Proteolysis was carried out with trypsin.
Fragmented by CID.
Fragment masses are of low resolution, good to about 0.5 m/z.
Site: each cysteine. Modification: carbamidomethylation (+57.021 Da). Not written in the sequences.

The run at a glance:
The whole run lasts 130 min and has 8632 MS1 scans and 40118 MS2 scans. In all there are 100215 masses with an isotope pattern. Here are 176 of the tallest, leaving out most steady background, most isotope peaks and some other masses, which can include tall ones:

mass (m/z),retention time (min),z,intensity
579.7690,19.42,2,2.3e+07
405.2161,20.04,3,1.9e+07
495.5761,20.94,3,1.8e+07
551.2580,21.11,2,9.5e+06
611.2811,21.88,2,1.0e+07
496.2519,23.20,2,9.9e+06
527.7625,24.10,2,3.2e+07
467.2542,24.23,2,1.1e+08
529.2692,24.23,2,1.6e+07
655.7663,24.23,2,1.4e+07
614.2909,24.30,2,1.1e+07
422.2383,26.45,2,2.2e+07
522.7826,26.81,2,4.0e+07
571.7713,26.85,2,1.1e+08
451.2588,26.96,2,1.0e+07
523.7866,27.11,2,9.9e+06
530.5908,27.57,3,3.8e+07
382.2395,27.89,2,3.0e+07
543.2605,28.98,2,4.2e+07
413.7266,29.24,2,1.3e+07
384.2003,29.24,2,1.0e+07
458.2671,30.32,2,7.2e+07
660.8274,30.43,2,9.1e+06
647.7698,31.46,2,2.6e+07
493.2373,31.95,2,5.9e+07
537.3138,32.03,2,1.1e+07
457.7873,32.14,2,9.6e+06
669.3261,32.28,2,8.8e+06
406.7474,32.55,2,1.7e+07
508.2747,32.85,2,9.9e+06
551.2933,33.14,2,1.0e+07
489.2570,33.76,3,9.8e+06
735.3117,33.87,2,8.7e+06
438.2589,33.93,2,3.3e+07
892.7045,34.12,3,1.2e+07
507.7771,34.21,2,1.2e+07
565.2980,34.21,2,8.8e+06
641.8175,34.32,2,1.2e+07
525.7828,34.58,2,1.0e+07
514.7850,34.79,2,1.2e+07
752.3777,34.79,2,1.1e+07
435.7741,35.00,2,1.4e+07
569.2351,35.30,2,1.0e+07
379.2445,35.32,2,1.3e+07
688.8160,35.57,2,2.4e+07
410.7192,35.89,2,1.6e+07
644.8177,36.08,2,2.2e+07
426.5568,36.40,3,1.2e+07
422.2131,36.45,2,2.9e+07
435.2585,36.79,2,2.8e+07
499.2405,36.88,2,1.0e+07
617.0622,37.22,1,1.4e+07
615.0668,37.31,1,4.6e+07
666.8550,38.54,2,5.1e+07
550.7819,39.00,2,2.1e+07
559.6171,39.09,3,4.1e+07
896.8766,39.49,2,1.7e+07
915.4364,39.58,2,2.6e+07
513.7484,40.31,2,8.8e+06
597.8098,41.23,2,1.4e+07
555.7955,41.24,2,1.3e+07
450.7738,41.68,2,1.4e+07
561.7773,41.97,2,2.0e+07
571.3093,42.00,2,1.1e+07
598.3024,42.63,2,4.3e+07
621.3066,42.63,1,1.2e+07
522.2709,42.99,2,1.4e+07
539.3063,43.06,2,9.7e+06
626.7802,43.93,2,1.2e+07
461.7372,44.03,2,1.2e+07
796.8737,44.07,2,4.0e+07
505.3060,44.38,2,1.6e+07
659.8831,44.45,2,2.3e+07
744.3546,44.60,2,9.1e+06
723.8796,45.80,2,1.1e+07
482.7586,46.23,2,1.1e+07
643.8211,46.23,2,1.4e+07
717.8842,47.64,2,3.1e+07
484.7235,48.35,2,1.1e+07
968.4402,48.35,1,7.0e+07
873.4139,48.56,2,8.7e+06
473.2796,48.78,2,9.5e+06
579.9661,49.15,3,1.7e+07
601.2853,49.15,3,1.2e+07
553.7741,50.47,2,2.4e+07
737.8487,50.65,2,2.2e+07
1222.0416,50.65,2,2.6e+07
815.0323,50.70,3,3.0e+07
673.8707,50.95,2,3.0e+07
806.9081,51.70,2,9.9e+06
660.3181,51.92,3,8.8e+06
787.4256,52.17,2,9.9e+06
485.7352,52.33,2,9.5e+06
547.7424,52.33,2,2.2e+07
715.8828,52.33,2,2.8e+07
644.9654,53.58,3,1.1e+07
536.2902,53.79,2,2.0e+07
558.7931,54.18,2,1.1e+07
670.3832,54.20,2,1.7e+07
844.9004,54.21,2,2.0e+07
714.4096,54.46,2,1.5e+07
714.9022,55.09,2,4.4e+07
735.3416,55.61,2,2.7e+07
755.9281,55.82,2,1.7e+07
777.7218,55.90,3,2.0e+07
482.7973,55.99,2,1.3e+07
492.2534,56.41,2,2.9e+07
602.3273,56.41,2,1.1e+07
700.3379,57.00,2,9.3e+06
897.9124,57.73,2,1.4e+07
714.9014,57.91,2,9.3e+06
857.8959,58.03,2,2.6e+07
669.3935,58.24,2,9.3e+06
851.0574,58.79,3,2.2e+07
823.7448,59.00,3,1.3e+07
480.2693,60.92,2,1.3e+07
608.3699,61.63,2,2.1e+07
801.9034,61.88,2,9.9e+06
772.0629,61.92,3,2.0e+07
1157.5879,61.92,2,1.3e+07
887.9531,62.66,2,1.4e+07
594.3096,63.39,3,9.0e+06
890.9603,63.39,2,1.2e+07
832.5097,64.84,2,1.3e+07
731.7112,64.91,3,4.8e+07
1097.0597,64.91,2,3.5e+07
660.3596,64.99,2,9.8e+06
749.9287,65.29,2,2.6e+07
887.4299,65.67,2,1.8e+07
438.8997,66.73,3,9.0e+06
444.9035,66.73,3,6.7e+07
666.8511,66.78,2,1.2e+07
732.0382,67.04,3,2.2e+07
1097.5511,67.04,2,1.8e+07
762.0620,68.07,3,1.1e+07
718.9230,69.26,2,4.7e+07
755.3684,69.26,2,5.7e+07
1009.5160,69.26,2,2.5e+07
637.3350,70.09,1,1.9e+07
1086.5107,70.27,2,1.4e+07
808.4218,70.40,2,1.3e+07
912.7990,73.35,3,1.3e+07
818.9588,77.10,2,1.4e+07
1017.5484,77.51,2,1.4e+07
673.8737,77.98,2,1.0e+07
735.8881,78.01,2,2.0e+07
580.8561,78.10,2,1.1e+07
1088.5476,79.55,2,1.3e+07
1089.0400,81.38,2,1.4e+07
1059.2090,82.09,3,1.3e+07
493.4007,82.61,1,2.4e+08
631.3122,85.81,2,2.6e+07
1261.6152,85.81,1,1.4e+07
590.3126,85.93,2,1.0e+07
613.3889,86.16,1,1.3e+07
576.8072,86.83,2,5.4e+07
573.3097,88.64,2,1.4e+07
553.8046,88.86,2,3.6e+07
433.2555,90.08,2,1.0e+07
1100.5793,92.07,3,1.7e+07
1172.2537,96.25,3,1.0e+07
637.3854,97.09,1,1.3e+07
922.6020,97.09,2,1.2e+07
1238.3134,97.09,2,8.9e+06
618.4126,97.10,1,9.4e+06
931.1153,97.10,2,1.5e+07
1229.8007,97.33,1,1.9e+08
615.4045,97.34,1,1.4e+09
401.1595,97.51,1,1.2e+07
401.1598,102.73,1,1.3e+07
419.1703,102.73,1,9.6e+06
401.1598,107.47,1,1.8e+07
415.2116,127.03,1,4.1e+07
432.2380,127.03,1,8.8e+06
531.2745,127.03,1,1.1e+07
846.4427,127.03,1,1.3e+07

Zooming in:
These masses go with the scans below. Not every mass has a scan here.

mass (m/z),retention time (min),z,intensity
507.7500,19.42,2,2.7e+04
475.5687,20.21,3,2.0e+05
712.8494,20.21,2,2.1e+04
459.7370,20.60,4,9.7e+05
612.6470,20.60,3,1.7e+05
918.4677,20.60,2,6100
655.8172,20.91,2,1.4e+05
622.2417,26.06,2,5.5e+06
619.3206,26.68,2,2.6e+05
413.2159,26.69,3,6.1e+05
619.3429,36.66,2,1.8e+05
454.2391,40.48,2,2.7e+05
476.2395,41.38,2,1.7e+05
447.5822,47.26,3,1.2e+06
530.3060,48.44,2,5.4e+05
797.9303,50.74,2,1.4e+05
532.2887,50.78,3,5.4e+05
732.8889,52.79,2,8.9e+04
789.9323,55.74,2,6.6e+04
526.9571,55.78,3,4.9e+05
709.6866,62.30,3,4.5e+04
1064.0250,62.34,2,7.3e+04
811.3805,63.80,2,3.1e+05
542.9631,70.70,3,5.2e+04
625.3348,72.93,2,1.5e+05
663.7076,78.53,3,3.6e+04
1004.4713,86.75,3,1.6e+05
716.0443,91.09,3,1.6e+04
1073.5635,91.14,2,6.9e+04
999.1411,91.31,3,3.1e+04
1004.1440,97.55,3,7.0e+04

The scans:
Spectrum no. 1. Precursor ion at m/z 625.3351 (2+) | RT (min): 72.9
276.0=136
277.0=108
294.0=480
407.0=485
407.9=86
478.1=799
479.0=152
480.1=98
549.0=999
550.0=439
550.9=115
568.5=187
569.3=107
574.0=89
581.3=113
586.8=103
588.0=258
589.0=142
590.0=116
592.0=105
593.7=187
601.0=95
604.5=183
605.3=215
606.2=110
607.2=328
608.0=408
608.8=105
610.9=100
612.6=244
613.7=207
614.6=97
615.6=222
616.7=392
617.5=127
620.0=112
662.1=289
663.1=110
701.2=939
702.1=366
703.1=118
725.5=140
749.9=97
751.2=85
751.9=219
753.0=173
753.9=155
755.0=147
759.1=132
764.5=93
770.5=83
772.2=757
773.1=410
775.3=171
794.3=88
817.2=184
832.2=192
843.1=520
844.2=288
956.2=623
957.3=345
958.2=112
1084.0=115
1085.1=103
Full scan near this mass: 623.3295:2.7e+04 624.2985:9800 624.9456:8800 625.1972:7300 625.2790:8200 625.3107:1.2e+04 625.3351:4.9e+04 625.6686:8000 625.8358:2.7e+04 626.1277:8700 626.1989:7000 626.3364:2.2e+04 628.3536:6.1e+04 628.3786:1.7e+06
Assignments: {"y_2 +QM[+15.9949]": 294.0, "y_3 +I": 407.0, "y_4 +A": 478.1, "y_5 +A": 549.0, "y_6 +L": 662.1, "y_7 +L": 775.3, "b_5": 588.0, "b_6 +L": 701.2, "b_7 +A": 772.2, "b_8 +A": 843.1, "b_9 +I": 956.2, "y_3 13C": 407.9, "y_4 13C": 479.0, "y_5 13C": 550.0, "y_6 13C": 663.1, "b_6 13C": 702.1, "b_7 13C": 773.1, "b_8 13C": 844.2, "b_9 13C": 957.3}
Interpretation: QAQFLLAAIQM[+15.9949] - secure

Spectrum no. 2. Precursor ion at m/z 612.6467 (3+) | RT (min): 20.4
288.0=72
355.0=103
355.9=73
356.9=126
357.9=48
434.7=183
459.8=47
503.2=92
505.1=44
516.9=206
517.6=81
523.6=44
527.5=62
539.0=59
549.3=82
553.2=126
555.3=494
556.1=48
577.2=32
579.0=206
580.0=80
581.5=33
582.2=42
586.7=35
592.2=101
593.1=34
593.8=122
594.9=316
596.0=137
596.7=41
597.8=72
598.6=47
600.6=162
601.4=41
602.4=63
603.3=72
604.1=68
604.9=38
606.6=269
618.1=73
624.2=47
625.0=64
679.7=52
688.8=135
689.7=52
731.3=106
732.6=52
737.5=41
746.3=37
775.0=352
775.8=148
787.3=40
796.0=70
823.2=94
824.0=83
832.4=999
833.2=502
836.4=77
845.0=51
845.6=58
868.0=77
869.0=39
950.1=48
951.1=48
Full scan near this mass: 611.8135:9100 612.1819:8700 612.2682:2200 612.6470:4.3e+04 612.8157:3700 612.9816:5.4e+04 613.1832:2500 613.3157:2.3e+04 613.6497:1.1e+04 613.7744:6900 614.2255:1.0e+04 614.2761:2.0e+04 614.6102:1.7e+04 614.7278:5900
Assignments: {"y_7": 731.3, "y_8^2 +H": 434.7, "y_9^2 +H": 503.2, "y_13^2": 688.8, "y_15^2 +GD": 775.0, "y_16^2 +D": 832.4, "y_16^3": 555.3, "y_17^2 +A": 868.0, "b_3 +TAD": 288.0, "b_11^2": 553.2, "b_16^2": 796.0, "precursor-18^3": 606.6}
Interpretation: TADGDEGGKHHLISATVK - secure

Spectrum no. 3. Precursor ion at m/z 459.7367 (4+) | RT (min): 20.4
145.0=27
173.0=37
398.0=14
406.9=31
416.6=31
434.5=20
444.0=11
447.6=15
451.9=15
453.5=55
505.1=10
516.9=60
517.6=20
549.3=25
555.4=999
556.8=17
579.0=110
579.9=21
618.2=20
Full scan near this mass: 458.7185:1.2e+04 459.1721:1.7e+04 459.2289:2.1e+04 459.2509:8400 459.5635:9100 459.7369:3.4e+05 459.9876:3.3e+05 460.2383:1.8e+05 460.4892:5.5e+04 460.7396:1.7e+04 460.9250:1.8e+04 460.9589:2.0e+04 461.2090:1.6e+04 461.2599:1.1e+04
Assignments: {"y_6": 618.2, "y_15^3": 516.9, "y_16^3 +D": 555.4, "y_17^3 +A": 579.0, "b_2 +TA": 173.0, "a_2": 145.0}
Interpretation: TADGDEGGKHHLISATVK - probable

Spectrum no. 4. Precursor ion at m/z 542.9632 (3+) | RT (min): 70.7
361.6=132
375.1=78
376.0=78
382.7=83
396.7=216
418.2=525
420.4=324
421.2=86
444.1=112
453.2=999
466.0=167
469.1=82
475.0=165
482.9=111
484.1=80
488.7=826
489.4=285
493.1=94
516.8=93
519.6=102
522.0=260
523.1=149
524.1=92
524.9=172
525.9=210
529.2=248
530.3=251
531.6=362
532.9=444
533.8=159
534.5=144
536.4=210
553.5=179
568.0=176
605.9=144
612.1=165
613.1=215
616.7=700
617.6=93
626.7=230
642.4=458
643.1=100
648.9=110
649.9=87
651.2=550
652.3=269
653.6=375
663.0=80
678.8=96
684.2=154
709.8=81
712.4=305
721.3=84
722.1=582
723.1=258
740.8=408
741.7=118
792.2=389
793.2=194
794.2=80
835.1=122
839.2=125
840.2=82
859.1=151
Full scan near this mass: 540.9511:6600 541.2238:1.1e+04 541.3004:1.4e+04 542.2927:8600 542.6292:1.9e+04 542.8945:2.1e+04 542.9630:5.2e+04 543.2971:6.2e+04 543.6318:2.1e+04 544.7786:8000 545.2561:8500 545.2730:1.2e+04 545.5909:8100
Assignments: {"y_3 +DIK": 375.1, "y_4 +F": 522.0, "y_5 +E": 651.2, "y_6 +A": 722.1, "y_7^2 +L": 418.2, "y_8^2 +E": 482.9, "b_7": 792.2, "b_7^2": 396.7, "b_8^2 +L": 453.2, "b_9^2 +A": 488.7, "b_11^2 +EF": 626.7, "b_12^2 +D": 684.2, "b_13^2 +I": 740.8, "y_5 13C": 652.3, "y_6 13C": 723.1, "b_7 13C": 793.2}
Interpretation: IHLADLELAEFDIK - secure

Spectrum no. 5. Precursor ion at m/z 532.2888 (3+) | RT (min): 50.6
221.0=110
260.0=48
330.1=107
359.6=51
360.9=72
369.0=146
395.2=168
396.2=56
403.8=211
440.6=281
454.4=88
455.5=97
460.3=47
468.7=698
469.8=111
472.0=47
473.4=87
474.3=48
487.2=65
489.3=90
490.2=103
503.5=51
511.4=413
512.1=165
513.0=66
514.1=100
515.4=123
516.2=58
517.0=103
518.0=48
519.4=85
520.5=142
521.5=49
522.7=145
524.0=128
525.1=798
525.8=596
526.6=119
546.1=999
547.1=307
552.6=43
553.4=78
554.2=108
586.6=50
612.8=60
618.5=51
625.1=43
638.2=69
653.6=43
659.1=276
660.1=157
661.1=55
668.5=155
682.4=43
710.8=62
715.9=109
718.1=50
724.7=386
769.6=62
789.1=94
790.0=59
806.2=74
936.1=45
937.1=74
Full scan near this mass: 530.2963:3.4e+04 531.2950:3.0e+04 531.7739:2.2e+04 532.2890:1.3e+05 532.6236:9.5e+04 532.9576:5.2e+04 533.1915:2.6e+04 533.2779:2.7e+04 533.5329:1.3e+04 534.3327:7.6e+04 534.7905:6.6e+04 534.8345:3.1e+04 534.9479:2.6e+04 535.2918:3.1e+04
Assignments: {"y_4": 489.3, "y_5 +G": 546.1, "y_7^2 +FL": 403.8, "b_8^2": 468.7, "b_9^2 +L": 525.1, "b_10^2 +G": 554.2, "b_12^2 +QT": 668.5, "a_4": 490.2, "y_13^2 or b_13^2": 724.7, "y_5 13C": 547.1}
Interpretation: M[+15.9949]KEIAEAFLGQTIK - secure

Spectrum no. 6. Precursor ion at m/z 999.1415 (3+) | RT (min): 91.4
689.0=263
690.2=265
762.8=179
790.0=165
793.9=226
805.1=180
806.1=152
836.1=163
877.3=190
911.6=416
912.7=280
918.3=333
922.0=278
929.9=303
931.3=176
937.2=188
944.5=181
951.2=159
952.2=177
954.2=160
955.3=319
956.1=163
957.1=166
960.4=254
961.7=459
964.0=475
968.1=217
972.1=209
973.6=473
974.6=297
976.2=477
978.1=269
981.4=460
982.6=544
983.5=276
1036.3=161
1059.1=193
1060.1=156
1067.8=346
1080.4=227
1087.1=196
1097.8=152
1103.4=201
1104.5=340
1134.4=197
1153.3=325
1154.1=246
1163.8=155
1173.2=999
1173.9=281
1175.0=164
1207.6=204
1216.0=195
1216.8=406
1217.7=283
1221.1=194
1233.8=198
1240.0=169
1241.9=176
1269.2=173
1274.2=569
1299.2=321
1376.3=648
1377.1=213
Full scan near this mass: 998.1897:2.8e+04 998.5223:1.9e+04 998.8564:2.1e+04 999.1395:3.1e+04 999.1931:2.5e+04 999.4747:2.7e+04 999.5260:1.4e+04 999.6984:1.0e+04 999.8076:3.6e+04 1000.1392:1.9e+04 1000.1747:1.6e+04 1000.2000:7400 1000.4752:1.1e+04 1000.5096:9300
Assignments: {"y_11": 1153.3, "y_18^2": 937.2, "y_20^2 +FN[+0.9840]": 1067.8, "y_22^2 +PI": 1173.2, "y_23^2 +S": 1216.8, "y_24^2 +D": 1274.2, "y_26^2 +GF": 1376.3, "y_27^3 +M": 961.7, "b_17^2": 922.0}
Interpretation: LMGFDSPIFN[+0.9840]ALAHVLDSDDFPSSGVDK - favoured

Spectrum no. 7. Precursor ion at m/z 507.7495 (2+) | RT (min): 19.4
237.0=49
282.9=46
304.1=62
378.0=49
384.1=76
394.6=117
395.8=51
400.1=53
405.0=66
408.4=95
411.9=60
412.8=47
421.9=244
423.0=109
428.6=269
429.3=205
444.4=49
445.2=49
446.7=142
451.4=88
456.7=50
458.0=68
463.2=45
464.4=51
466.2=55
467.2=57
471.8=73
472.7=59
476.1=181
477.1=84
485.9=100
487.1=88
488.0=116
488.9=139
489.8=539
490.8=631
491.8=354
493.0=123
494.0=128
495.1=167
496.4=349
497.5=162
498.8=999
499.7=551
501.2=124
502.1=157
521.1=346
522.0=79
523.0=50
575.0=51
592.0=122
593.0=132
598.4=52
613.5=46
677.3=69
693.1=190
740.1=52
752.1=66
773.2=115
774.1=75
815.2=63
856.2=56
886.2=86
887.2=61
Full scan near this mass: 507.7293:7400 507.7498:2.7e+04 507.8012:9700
Assignments: {"y_3 +M[+15.9949]QK": 421.9, "y_4 +V": 521.1, "y_5 +A": 592.0, "y_6 +T": 693.1, "y_7 +Y": 856.2, "y_7^2": 428.6, "b_4": 423.0, "b_5 +A": 494.0, "b_6 +V": 593.0, "b_7 +M[+15.9949]": 740.1, "b_5-18": 476.1, "precursor-18^2": 498.8, "y_4 13C": 522.0}
Interpretation: ASYTAVM[+15.9949]QK - secure

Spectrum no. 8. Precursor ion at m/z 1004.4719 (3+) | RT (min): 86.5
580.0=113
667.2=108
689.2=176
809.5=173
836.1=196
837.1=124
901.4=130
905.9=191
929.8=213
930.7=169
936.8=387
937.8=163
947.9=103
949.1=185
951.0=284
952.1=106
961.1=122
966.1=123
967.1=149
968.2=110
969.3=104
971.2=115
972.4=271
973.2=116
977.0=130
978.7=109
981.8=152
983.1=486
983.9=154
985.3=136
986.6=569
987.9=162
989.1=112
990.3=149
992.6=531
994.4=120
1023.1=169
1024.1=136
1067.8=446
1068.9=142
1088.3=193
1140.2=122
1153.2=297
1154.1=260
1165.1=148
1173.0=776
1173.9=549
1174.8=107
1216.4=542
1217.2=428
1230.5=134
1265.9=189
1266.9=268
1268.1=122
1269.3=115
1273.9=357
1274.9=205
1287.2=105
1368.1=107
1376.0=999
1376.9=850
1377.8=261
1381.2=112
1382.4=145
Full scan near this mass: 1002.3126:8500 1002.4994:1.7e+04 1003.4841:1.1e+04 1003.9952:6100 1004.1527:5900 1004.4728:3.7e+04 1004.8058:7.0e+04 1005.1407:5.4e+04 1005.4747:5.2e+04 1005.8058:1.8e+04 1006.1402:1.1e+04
Assignments: {"y_7": 689.2, "y_8 +F": 836.1, "y_11 +SDD": 1153.2, "y_12 +D": 1268.1, "y_13 +L": 1381.2, "y_15^2 +HV": 809.5, "y_17^2 +LA": 901.4, "y_18^2 +A": 936.8, "y_19^2 +N[+0.9840]": 994.4, "y_20^2 +F": 1067.8, "y_22^2 +PI": 1173.0, "y_23^2 +S": 1216.4, "y_24^2 +D": 1273.9, "y_26^2 +GF": 1376.0, "b_5": 580.0, "b_6 +S": 667.2, "b_17^2": 929.8, "b_20^2 +SDD": 1088.3, "y_8 13C": 837.1, "y_11 13C": 1154.1, "y_12 13C": 1269.3}
Interpretation: LM[+15.9949]GFDSPIFN[+0.9840]ALAHVLDSDDFPSSGVDK - probable

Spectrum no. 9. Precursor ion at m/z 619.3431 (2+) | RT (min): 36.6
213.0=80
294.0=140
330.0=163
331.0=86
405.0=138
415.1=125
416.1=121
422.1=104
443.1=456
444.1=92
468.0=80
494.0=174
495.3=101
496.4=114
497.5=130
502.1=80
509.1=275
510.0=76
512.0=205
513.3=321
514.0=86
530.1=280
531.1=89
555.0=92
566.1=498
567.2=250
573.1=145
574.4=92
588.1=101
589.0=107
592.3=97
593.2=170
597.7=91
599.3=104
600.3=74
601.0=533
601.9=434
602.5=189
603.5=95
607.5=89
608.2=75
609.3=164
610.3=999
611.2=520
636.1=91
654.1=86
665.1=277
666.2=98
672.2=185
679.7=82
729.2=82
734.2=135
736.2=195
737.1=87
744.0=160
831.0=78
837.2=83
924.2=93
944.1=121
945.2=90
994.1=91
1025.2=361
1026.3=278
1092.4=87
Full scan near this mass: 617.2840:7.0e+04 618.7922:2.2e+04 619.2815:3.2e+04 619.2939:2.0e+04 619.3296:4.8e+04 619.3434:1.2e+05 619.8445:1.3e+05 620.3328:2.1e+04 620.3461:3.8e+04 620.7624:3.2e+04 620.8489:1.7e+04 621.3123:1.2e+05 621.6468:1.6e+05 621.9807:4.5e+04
Assignments: {"y_3 +FQK": 422.1, "y_4 +S": 509.1, "y_5 +G": 566.1, "y_6 +V": 665.1, "y_7 +A": 736.2, "y_8 +T": 837.2, "y_9 +S": 924.2, "y_10 +T": 1025.2, "y_10^2": 513.3, "b_2 +LV": 213.0, "b_5 +TST": 502.1, "b_6 +A": 573.1, "b_7 +V": 672.2, "b_8 +G": 729.2, "y_3-17": 405.0, "b_6-18": 555.0, "b_7-18": 654.1, "precursor-18^2": 610.3, "y_4 13C": 510.0, "y_5 13C": 567.2, "y_6 13C": 666.2, "y_7 13C": 737.1, "y_10 13C": 1026.3}
Interpretation: LVTSTAVGSFQK - secure

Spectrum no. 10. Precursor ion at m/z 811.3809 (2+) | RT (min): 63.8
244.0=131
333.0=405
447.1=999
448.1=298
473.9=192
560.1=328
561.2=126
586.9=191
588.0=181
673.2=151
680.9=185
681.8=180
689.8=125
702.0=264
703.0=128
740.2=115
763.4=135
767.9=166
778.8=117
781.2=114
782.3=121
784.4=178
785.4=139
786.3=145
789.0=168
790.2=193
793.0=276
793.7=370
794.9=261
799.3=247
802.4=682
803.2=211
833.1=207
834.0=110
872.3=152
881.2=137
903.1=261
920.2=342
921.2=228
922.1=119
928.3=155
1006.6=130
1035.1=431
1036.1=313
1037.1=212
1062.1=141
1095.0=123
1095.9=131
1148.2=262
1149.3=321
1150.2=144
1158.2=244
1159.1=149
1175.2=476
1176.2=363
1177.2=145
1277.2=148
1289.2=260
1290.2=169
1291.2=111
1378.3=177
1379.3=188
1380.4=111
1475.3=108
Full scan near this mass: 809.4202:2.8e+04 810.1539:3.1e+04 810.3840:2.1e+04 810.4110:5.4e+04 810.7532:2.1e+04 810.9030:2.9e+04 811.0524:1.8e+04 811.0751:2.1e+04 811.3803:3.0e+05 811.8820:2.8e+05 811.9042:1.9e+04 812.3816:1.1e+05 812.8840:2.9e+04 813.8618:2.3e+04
Assignments: {"y_2 +WK": 333.0, "y_3 +N": 447.1, "y_4 +L": 560.1, "y_5 +L": 673.2, "y_6 +C": 833.1, "y_7 +S": 920.2, "y_8 +D": 1035.1, "y_9 +L": 1148.2, "y_10 +E": 1277.2, "y_11 +T": 1378.3, "y_11^2": 689.8, "b_2 +NE": 244.0, "b_4 +TE": 473.9, "b_5 +L": 586.9, "b_6 +D": 702.0, "b_7 +S": 789.0, "b_9 +CL": 1062.1, "b_10 +L": 1175.2, "b_11 +N": 1289.2, "b_12 +W": 1475.3, "y_7-17": 903.1, "b_10-17": 1158.2, "precursor-18^2": 802.4, "y_3 13C": 448.1, "y_4 13C": 561.2, "b_6 13C": 703.0, "y_6 13C": 834.0, "y_7 13C": 921.2, "y_8 13C": 1036.1, "b_10-17 13C": 1159.1, "b_10 13C": 1176.2, "b_11 13C": 1290.2, "y_11 13C": 1379.3}
Interpretation: NETELDSCLLNWK - secure

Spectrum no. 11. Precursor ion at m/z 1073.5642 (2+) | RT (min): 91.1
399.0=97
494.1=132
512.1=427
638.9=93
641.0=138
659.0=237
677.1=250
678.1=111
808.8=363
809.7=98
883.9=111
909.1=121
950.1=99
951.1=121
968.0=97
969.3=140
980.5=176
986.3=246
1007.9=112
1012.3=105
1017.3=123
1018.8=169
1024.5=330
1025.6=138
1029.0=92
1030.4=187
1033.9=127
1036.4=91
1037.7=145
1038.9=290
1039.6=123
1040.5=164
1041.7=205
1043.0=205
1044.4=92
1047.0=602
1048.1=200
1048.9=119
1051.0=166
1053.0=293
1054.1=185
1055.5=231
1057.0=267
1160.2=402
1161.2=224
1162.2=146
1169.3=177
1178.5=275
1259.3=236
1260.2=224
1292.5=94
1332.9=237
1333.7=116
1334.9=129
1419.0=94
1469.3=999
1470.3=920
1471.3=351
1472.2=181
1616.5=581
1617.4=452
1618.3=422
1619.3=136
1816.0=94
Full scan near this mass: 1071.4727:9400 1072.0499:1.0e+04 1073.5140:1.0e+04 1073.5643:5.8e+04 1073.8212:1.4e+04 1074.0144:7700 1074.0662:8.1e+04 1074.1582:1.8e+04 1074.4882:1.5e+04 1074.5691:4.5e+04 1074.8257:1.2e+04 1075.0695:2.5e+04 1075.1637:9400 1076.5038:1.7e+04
Assignments: {"y_9": 1047.0, "y_10 +L": 1160.2, "y_11 +V": 1259.3, "y_13 +PL": 1469.3, "y_14 +F": 1616.5, "y_14^2": 808.8, "b_6": 677.1, "b_9 +PLV": 986.3, "b_4-18": 399.0, "b_5-18": 512.1, "b_6-18": 659.0, "b_6 13C": 678.1, "y_9 13C": 1048.1, "y_10 13C": 1161.2, "y_11 13C": 1260.2, "y_13 13C": 1470.3, "y_14 13C": 1617.4}
Interpretation: DTISIFPLVLDEEDVEAIK - probable

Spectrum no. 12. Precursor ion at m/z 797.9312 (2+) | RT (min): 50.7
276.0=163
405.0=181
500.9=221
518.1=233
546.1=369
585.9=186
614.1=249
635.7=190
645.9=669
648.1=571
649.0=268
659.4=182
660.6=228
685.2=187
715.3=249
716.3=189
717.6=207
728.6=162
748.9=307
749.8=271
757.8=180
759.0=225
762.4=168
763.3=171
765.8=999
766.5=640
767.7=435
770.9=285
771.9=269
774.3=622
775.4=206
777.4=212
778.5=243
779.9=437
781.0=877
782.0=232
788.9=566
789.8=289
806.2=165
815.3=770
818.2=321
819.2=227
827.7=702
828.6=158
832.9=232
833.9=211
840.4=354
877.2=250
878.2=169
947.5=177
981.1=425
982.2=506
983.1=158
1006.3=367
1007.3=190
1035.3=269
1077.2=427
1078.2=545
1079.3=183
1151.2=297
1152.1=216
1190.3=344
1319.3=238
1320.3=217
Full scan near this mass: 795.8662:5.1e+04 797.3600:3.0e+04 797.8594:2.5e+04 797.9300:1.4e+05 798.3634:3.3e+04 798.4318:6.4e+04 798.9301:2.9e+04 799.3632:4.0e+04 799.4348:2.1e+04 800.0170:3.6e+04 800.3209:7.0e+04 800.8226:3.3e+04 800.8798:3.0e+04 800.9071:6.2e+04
Assignments: {"y_5": 546.1, "y_7 +FL": 806.2, "y_8 +A": 877.2, "y_9 +E": 1006.3, "y_10 +A": 1077.2, "y_11 +I": 1190.3, "y_12 +E": 1319.3, "b_2 +M[+15.9949]K": 276.0, "b_3 +E": 405.0, "b_4 +I": 518.1, "b_4-17": 500.9, "precursor-18^2": 788.9, "y_8 13C": 878.2, "y_9 13C": 1007.3, "y_12 13C": 1320.3}
Interpretation: M[+15.9949]KEIAEAFLGQTIK - secure

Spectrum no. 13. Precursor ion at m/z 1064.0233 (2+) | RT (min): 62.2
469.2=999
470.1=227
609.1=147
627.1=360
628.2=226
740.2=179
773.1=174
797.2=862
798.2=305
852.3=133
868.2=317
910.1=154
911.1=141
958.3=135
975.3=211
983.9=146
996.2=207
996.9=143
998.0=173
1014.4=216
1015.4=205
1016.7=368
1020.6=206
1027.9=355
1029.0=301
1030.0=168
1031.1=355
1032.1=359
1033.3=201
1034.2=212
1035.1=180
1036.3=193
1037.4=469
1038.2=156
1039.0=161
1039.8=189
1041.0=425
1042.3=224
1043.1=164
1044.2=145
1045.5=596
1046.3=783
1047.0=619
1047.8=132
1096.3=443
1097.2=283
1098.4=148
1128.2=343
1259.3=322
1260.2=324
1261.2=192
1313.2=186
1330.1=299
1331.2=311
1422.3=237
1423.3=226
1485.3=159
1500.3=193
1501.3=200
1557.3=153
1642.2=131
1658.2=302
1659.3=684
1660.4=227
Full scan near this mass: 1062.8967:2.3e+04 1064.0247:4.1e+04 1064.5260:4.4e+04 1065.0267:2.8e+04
Assignments: {"y_4": 469.2, "y_6 +GT": 627.1, "y_7 +I": 740.2, "y_8 +G": 797.2, "y_9 +I": 910.1, "y_11 +GE": 1096.3, "y_12 +Y": 1259.3, "y_13 +Y": 1422.3, "b_7": 868.2, "b_8 +Y": 1031.1, "b_13": 1500.3, "b_14 +G": 1557.3, "y_6-18": 609.1, "b_11-17": 1313.2, "y_4 13C": 470.1, "y_8 13C": 798.2, "y_11 13C": 1097.2, "y_13 13C": 1423.3, "b_13 13C": 1501.3}
Interpretation: NYLDAQYYGEIGIGTPPQK - secure

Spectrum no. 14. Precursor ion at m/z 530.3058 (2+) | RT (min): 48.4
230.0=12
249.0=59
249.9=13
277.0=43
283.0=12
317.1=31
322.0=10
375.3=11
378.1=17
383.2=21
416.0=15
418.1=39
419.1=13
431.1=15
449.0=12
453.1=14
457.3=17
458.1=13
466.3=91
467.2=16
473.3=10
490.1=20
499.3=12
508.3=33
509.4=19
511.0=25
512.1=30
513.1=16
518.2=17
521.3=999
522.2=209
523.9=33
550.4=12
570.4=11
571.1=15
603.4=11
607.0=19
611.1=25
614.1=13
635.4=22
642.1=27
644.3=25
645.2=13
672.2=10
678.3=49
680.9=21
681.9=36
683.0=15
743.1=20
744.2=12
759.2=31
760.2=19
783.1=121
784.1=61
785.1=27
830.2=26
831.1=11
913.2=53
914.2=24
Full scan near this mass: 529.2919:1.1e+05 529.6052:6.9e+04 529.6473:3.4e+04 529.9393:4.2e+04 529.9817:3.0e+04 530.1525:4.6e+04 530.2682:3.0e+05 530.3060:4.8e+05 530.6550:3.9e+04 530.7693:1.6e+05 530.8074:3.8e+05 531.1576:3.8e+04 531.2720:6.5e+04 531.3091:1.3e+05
Assignments: {"y_3 +GLK": 317.1, "y_4 +T": 418.1, "y_6 +IL": 644.3, "y_7 +D": 759.2, "y_8 +A": 830.2, "y_9^2 +T": 466.3, "b_7": 642.1, "b_8 +T": 743.1, "b_6-18": 511.0, "b_9-17": 783.1, "precursor-18^2": 521.3, "y_4 13C": 419.1, "y_6 13C": 645.2, "b_8 13C": 744.2, "y_7 13C": 760.2, "b_9-17 13C": 784.1, "y_8 13C": 831.1}
Interpretation: GATADILTGLK - secure

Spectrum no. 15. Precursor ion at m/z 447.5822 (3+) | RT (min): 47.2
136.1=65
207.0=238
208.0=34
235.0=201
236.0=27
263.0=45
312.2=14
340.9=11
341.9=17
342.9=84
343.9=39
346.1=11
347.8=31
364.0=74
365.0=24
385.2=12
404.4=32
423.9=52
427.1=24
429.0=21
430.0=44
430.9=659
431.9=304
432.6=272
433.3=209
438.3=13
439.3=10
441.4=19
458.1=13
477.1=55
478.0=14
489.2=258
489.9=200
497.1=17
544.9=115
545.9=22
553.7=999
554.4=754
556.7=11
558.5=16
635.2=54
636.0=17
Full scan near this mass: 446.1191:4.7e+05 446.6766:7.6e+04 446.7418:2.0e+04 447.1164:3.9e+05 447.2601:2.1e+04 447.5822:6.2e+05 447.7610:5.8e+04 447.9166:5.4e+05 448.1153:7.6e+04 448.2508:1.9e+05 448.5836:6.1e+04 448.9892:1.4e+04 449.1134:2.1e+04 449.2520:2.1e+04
Assignments: {"y_6^2": 347.8, "y_7^2 +L": 404.4, "y_8^2 +G": 432.6, "y_9^2 +L": 489.2, "y_10^2 +E": 553.7, "y_11^2 +Y": 635.2, "b_2 +AY": 235.0, "b_3 +E": 364.0, "b_4 +L": 477.1, "y_10-18^2": 544.9, "a_2": 207.0, "imm(Y)": 136.1, "b_3 13C": 365.0, "b_4 13C": 478.0}
Interpretation: AYELGLATHLPR - secure

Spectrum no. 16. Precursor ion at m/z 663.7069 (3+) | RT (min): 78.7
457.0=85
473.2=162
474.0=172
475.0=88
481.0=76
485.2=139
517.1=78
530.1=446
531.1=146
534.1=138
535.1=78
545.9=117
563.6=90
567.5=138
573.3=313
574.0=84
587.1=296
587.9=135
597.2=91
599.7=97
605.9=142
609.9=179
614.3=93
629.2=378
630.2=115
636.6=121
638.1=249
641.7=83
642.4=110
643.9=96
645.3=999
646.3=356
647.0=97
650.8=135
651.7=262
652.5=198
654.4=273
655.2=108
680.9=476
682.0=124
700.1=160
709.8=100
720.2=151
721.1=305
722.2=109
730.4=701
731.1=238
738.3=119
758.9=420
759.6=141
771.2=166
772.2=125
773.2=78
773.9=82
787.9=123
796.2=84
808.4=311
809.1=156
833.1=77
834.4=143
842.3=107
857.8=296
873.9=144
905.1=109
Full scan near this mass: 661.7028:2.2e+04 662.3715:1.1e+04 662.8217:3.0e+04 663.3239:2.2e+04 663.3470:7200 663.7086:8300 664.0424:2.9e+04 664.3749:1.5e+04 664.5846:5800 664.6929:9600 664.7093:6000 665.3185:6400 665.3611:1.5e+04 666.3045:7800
Assignments: {"y_4": 473.2, "y_5 +G": 530.1, "y_6 +V": 629.2, "y_8 +AA": 771.2, "y_12^2": 605.9, "b_9^2": 545.9, "b_10^2 +Q": 609.9, "b_11^2 +A": 645.3, "b_12^2 +A": 680.9, "b_13^2 +V": 730.4, "b_14^2 +G": 758.9, "b_16^2 +VV": 857.8, "y_15^2 or b_15^2": 808.4, "y_5 13C": 531.1, "y_6 13C": 630.2}
Interpretation: LPYEYLTPLQAAVGVVQK - favoured or IPYEYLTPLQAAVGVVQK - outside chance
I/L variants: identical fragment masses.

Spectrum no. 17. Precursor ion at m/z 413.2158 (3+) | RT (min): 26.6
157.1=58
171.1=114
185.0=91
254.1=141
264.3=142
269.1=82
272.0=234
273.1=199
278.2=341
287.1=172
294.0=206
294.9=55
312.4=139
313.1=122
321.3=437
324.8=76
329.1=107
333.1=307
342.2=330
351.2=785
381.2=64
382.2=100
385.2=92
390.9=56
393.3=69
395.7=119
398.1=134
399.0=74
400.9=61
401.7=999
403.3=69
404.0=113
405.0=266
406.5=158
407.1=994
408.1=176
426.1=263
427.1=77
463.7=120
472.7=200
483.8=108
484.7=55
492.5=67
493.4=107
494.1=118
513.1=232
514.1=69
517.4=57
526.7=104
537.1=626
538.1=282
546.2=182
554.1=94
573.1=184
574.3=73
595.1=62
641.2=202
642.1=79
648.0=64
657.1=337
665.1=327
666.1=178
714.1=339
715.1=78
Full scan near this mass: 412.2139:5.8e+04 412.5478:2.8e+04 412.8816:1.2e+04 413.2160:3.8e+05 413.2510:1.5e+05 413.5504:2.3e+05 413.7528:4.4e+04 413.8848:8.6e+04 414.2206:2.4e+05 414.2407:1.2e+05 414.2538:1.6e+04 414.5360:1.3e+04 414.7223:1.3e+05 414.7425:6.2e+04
Assignments: {"y_2 +FK": 294.0, "y_4 +QD": 537.1, "y_4^2": 269.1, "y_5 +Q": 665.1, "y_5^2": 333.1, "y_8^2 +ATF": 492.5, "b_2 +RP": 254.1, "b_4 +AT": 426.1, "b_5 +F": 573.1, "b_5^2": 287.1, "b_6^2 +Q": 351.2, "b_8^2 +QD": 472.7, "b_9^2 +F": 546.2, "b_5-18^2": 278.2, "b_6-18^2": 342.2, "b_8-18^2": 463.7, "b_4 13C": 427.1, "y_4 13C": 538.1, "b_5 13C": 574.3, "y_5 13C": 666.1}
Interpretation: RPATFQQDFK - secure

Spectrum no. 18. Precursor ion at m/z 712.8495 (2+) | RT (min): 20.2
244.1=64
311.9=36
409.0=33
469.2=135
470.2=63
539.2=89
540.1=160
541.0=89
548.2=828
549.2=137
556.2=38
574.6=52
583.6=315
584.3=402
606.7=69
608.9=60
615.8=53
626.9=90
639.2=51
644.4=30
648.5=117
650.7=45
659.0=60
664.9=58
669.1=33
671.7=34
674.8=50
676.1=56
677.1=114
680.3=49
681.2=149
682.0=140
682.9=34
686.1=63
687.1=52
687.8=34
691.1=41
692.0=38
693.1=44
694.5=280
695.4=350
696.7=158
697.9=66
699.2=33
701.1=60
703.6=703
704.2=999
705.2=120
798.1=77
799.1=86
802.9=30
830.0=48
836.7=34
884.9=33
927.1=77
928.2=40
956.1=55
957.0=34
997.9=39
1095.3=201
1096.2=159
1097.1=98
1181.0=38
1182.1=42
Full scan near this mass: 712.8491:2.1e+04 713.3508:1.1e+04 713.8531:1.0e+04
Assignments: {"y_2 +PK": 244.1, "y_4 +PK": 469.2, "y_5 +A": 540.1, "y_6 +E": 669.1, "y_7 +E": 798.1, "y_8 +E": 927.1, "y_10 +PA": 1095.3, "y_10^2": 548.2, "y_11^2 +A": 584.3, "y_12^2 +E": 648.5, "b_6": 626.9, "b_8 +EE": 884.9, "b_9 +A": 956.1, "y_10-18^2": 539.2, "b_3-18": 311.9, "b_4-18": 409.0, "b_6-18": 608.9, "precursor-18^2": 703.6, "b_9 13C": 957.0, "y_10 13C": 1096.2}
Interpretation: EEAPAEEEAPKPK - secure

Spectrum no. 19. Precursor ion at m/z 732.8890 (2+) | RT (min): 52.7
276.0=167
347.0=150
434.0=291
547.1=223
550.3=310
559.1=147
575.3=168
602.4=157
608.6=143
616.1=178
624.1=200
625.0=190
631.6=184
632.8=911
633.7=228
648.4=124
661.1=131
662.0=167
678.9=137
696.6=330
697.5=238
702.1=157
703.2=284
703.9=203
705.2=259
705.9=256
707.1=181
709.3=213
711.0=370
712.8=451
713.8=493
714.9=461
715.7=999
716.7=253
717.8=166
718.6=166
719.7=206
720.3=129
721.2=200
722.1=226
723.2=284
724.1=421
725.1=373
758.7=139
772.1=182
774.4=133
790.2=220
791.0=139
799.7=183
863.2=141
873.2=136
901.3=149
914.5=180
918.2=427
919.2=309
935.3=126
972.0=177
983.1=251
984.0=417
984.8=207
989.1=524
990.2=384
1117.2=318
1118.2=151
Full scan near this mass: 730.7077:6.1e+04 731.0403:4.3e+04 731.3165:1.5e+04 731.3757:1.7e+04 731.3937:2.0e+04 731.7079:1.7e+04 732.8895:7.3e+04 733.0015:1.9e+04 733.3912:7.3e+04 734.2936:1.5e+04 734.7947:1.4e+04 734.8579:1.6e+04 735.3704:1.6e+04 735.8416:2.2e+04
Assignments: {"y_3 +SLK": 347.0, "y_4 +S": 434.0, "y_6 +DI": 662.0, "y_7 +Q": 790.2, "y_9 +AQ": 989.1, "y_10 +Q": 1117.2, "y_10^2": 559.1, "y_11^2 +F": 632.8, "y_5 or b_5": 547.1, "y_8 or b_8": 918.2, "y_7 13C": 791.0, "y_9 13C": 990.2}
Interpretation: LSFQAQQDISSLK - uncertain or LSFQAQQDISSIK - uncertain
I/L variants: identical fragment masses.

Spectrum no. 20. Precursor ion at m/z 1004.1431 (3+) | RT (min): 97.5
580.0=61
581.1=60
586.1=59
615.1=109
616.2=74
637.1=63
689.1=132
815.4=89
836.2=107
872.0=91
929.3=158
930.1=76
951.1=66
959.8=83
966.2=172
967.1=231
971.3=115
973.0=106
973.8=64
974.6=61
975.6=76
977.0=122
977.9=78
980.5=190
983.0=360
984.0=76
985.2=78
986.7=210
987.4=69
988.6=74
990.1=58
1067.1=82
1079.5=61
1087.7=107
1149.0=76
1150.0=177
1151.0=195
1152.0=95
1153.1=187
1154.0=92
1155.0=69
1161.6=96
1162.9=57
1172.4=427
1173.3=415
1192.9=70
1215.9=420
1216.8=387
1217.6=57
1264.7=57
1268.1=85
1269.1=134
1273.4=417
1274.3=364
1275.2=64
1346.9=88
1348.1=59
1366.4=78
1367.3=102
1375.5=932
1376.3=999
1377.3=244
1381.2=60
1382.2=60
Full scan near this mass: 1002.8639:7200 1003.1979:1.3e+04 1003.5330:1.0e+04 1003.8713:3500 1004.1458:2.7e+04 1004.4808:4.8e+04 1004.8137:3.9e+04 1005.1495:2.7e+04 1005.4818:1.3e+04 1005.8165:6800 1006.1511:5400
Relative to scan 8, the neutral mass is about 0.99 Da lighter. Shared peaks include scan 8's b_5, b_17^2, y_7, y_8, y_13 and y_24^2.
Assignments: {"y_7": 689.1, "y_8 +F": 836.2, "y_9 +D": 951.1, "y_13": 1381.2, "y_20^2": 1067.1, "y_22^2 +PI": 1172.4, "y_23^2 +S": 1215.9, "y_24^2 +D": 1273.4, "y_25^2 +F": 1346.9, "b_5": 580.0, "b_15^2": 815.4, "b_16^2 +L": 872.0, "b_17^2 +D": 929.3, "b_18^2 +S": 973.0, "b_20^2 +DD": 1087.7, "b_21^2 +F": 1161.6, "y_26^2 or b_26^2": 1375.5, "y_13 13C": 1382.2}
Interpretation: LM[+15.9949]GFDSPIFNALAHVLDSDDFPSSGVDK - probable

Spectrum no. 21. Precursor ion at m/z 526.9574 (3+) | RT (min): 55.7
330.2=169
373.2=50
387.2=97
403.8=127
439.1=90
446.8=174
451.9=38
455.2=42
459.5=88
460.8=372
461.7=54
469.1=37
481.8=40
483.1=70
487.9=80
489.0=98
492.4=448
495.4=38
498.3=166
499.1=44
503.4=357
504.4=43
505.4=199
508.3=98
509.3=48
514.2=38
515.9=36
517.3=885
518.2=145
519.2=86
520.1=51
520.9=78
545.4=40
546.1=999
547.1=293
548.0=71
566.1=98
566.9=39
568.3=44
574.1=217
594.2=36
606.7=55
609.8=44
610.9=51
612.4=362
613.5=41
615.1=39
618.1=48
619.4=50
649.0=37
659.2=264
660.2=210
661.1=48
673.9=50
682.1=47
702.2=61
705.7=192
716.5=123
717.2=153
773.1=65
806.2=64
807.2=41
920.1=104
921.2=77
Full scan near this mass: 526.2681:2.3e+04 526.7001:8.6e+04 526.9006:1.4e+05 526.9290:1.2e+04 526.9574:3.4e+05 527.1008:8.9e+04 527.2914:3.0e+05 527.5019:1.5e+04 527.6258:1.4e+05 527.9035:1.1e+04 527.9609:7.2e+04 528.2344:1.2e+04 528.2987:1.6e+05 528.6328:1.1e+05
Relative to scan 5, the neutral mass is about 15.99 Da lighter. Shared peaks include scan 5's y_4, y_5 and y_7^2. Shifted by that mass, divided by the ion's charge: that scan's b_8^2 to 460.8, b_9^2 to 517.3.
Assignments: {"y_4": 489.0, "y_5 +G": 546.1, "y_6 +L": 659.2, "y_6^2": 330.2, "y_7 +F": 806.2, "y_7^2": 403.8, "y_8^2 +A": 439.1, "y_9^2 +E": 503.4, "b_6": 702.2, "b_7 +A": 773.1, "b_7^2": 387.2, "b_8 +F": 920.1, "b_8^2": 460.8, "b_9^2 +L": 517.3, "b_13^2": 717.2, "b_9-18^2": 508.3, "y_5 13C": 547.1, "y_7 13C": 807.2, "b_8 13C": 921.2}
Interpretation: MKEIAEAFLGQTIK - secure

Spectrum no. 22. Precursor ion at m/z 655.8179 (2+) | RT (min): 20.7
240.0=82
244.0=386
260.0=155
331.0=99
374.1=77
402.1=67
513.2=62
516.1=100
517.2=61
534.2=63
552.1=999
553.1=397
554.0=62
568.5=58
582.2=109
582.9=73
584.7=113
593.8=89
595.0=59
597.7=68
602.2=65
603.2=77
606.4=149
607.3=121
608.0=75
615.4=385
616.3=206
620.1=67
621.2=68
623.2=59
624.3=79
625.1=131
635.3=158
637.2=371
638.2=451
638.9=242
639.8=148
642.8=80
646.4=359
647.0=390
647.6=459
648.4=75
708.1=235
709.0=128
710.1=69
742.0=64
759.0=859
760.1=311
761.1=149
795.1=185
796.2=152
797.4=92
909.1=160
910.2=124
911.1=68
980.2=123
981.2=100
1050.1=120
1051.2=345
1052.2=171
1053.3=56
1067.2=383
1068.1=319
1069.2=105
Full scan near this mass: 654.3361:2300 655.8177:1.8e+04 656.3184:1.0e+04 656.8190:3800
Assignments: {"y_2 +PQ": 244.0, "y_5 +PPN": 552.1, "y_6 +R": 708.1, "y_7 +S": 795.1, "y_8 +N": 909.1, "y_9 +A": 980.2, "y_10 +A": 1051.2, "y_11^2 +C": 606.4, "b_2 +VC": 260.0, "b_3 +A": 331.0, "b_4 +A": 402.1, "b_5 +N": 516.1, "b_6 +S": 603.2, "b_7 +R": 759.0, "b_10 +PPN": 1067.2, "b_7-17": 742.0, "b_10-17": 1050.1, "a_4": 374.1, "precursor-18^2": 647.0, "y_5 13C": 553.1, "y_6 13C": 709.0, "b_7 13C": 760.1, "y_10 13C": 1052.2, "b_10 13C": 1068.1}
Interpretation: VCAANSRPPNPQ - secure

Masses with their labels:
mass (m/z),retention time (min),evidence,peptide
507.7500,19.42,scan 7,ASYTAVM[+15.9949]QK
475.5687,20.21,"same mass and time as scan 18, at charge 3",EEAPAEEEAPKPK
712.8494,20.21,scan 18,EEAPAEEEAPKPK
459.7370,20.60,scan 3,TADGDEGGKHHLISATVK
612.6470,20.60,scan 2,TADGDEGGKHHLISATVK
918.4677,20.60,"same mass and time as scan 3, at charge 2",TADGDEGGKHHLISATVK
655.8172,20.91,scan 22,VCAANSRPPNPQ
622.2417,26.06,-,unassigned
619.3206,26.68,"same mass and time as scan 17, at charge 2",RPATFQQDFK
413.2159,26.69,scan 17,RPATFQQDFK
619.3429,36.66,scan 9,LVTSTAVGSFQK
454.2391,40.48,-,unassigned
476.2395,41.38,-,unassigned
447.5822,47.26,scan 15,AYELGLATHLPR
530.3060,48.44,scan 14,GATADILTGLK
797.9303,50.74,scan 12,M[+15.9949]KEIAEAFLGQTIK
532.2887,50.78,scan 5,M[+15.9949]KEIAEAFLGQTIK
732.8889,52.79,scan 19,LSFQAQQDISSLK (I or L uncertain)
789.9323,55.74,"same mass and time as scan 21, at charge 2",MKEIAEAFLGQTIK
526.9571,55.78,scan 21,MKEIAEAFLGQTIK
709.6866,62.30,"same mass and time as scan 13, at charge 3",NYLDAQYYGEIGIGTPPQK
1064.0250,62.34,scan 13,NYLDAQYYGEIGIGTPPQK
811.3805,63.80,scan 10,NETELDSCLLNWK
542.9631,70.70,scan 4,IHLADLELAEFDIK
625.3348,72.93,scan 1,QAQFLLAAIQM[+15.9949]
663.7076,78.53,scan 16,LPYEYLTPLQAAVGVVQK (I or L uncertain)
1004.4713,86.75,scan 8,LM[+15.9949]GFDSPIFN[+0.9840]ALAHVLDSDDFPSSGVDK
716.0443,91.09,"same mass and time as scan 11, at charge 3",DTISIFPLVLDEEDVEAIK
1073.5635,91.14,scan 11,DTISIFPLVLDEEDVEAIK
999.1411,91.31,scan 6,LMGFDSPIFN[+0.9840]ALAHVLDSDDFPSSGVDK (uncertain)
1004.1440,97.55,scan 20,LM[+15.9949]GFDSPIFNALAHVLDSDDFPSSGVDK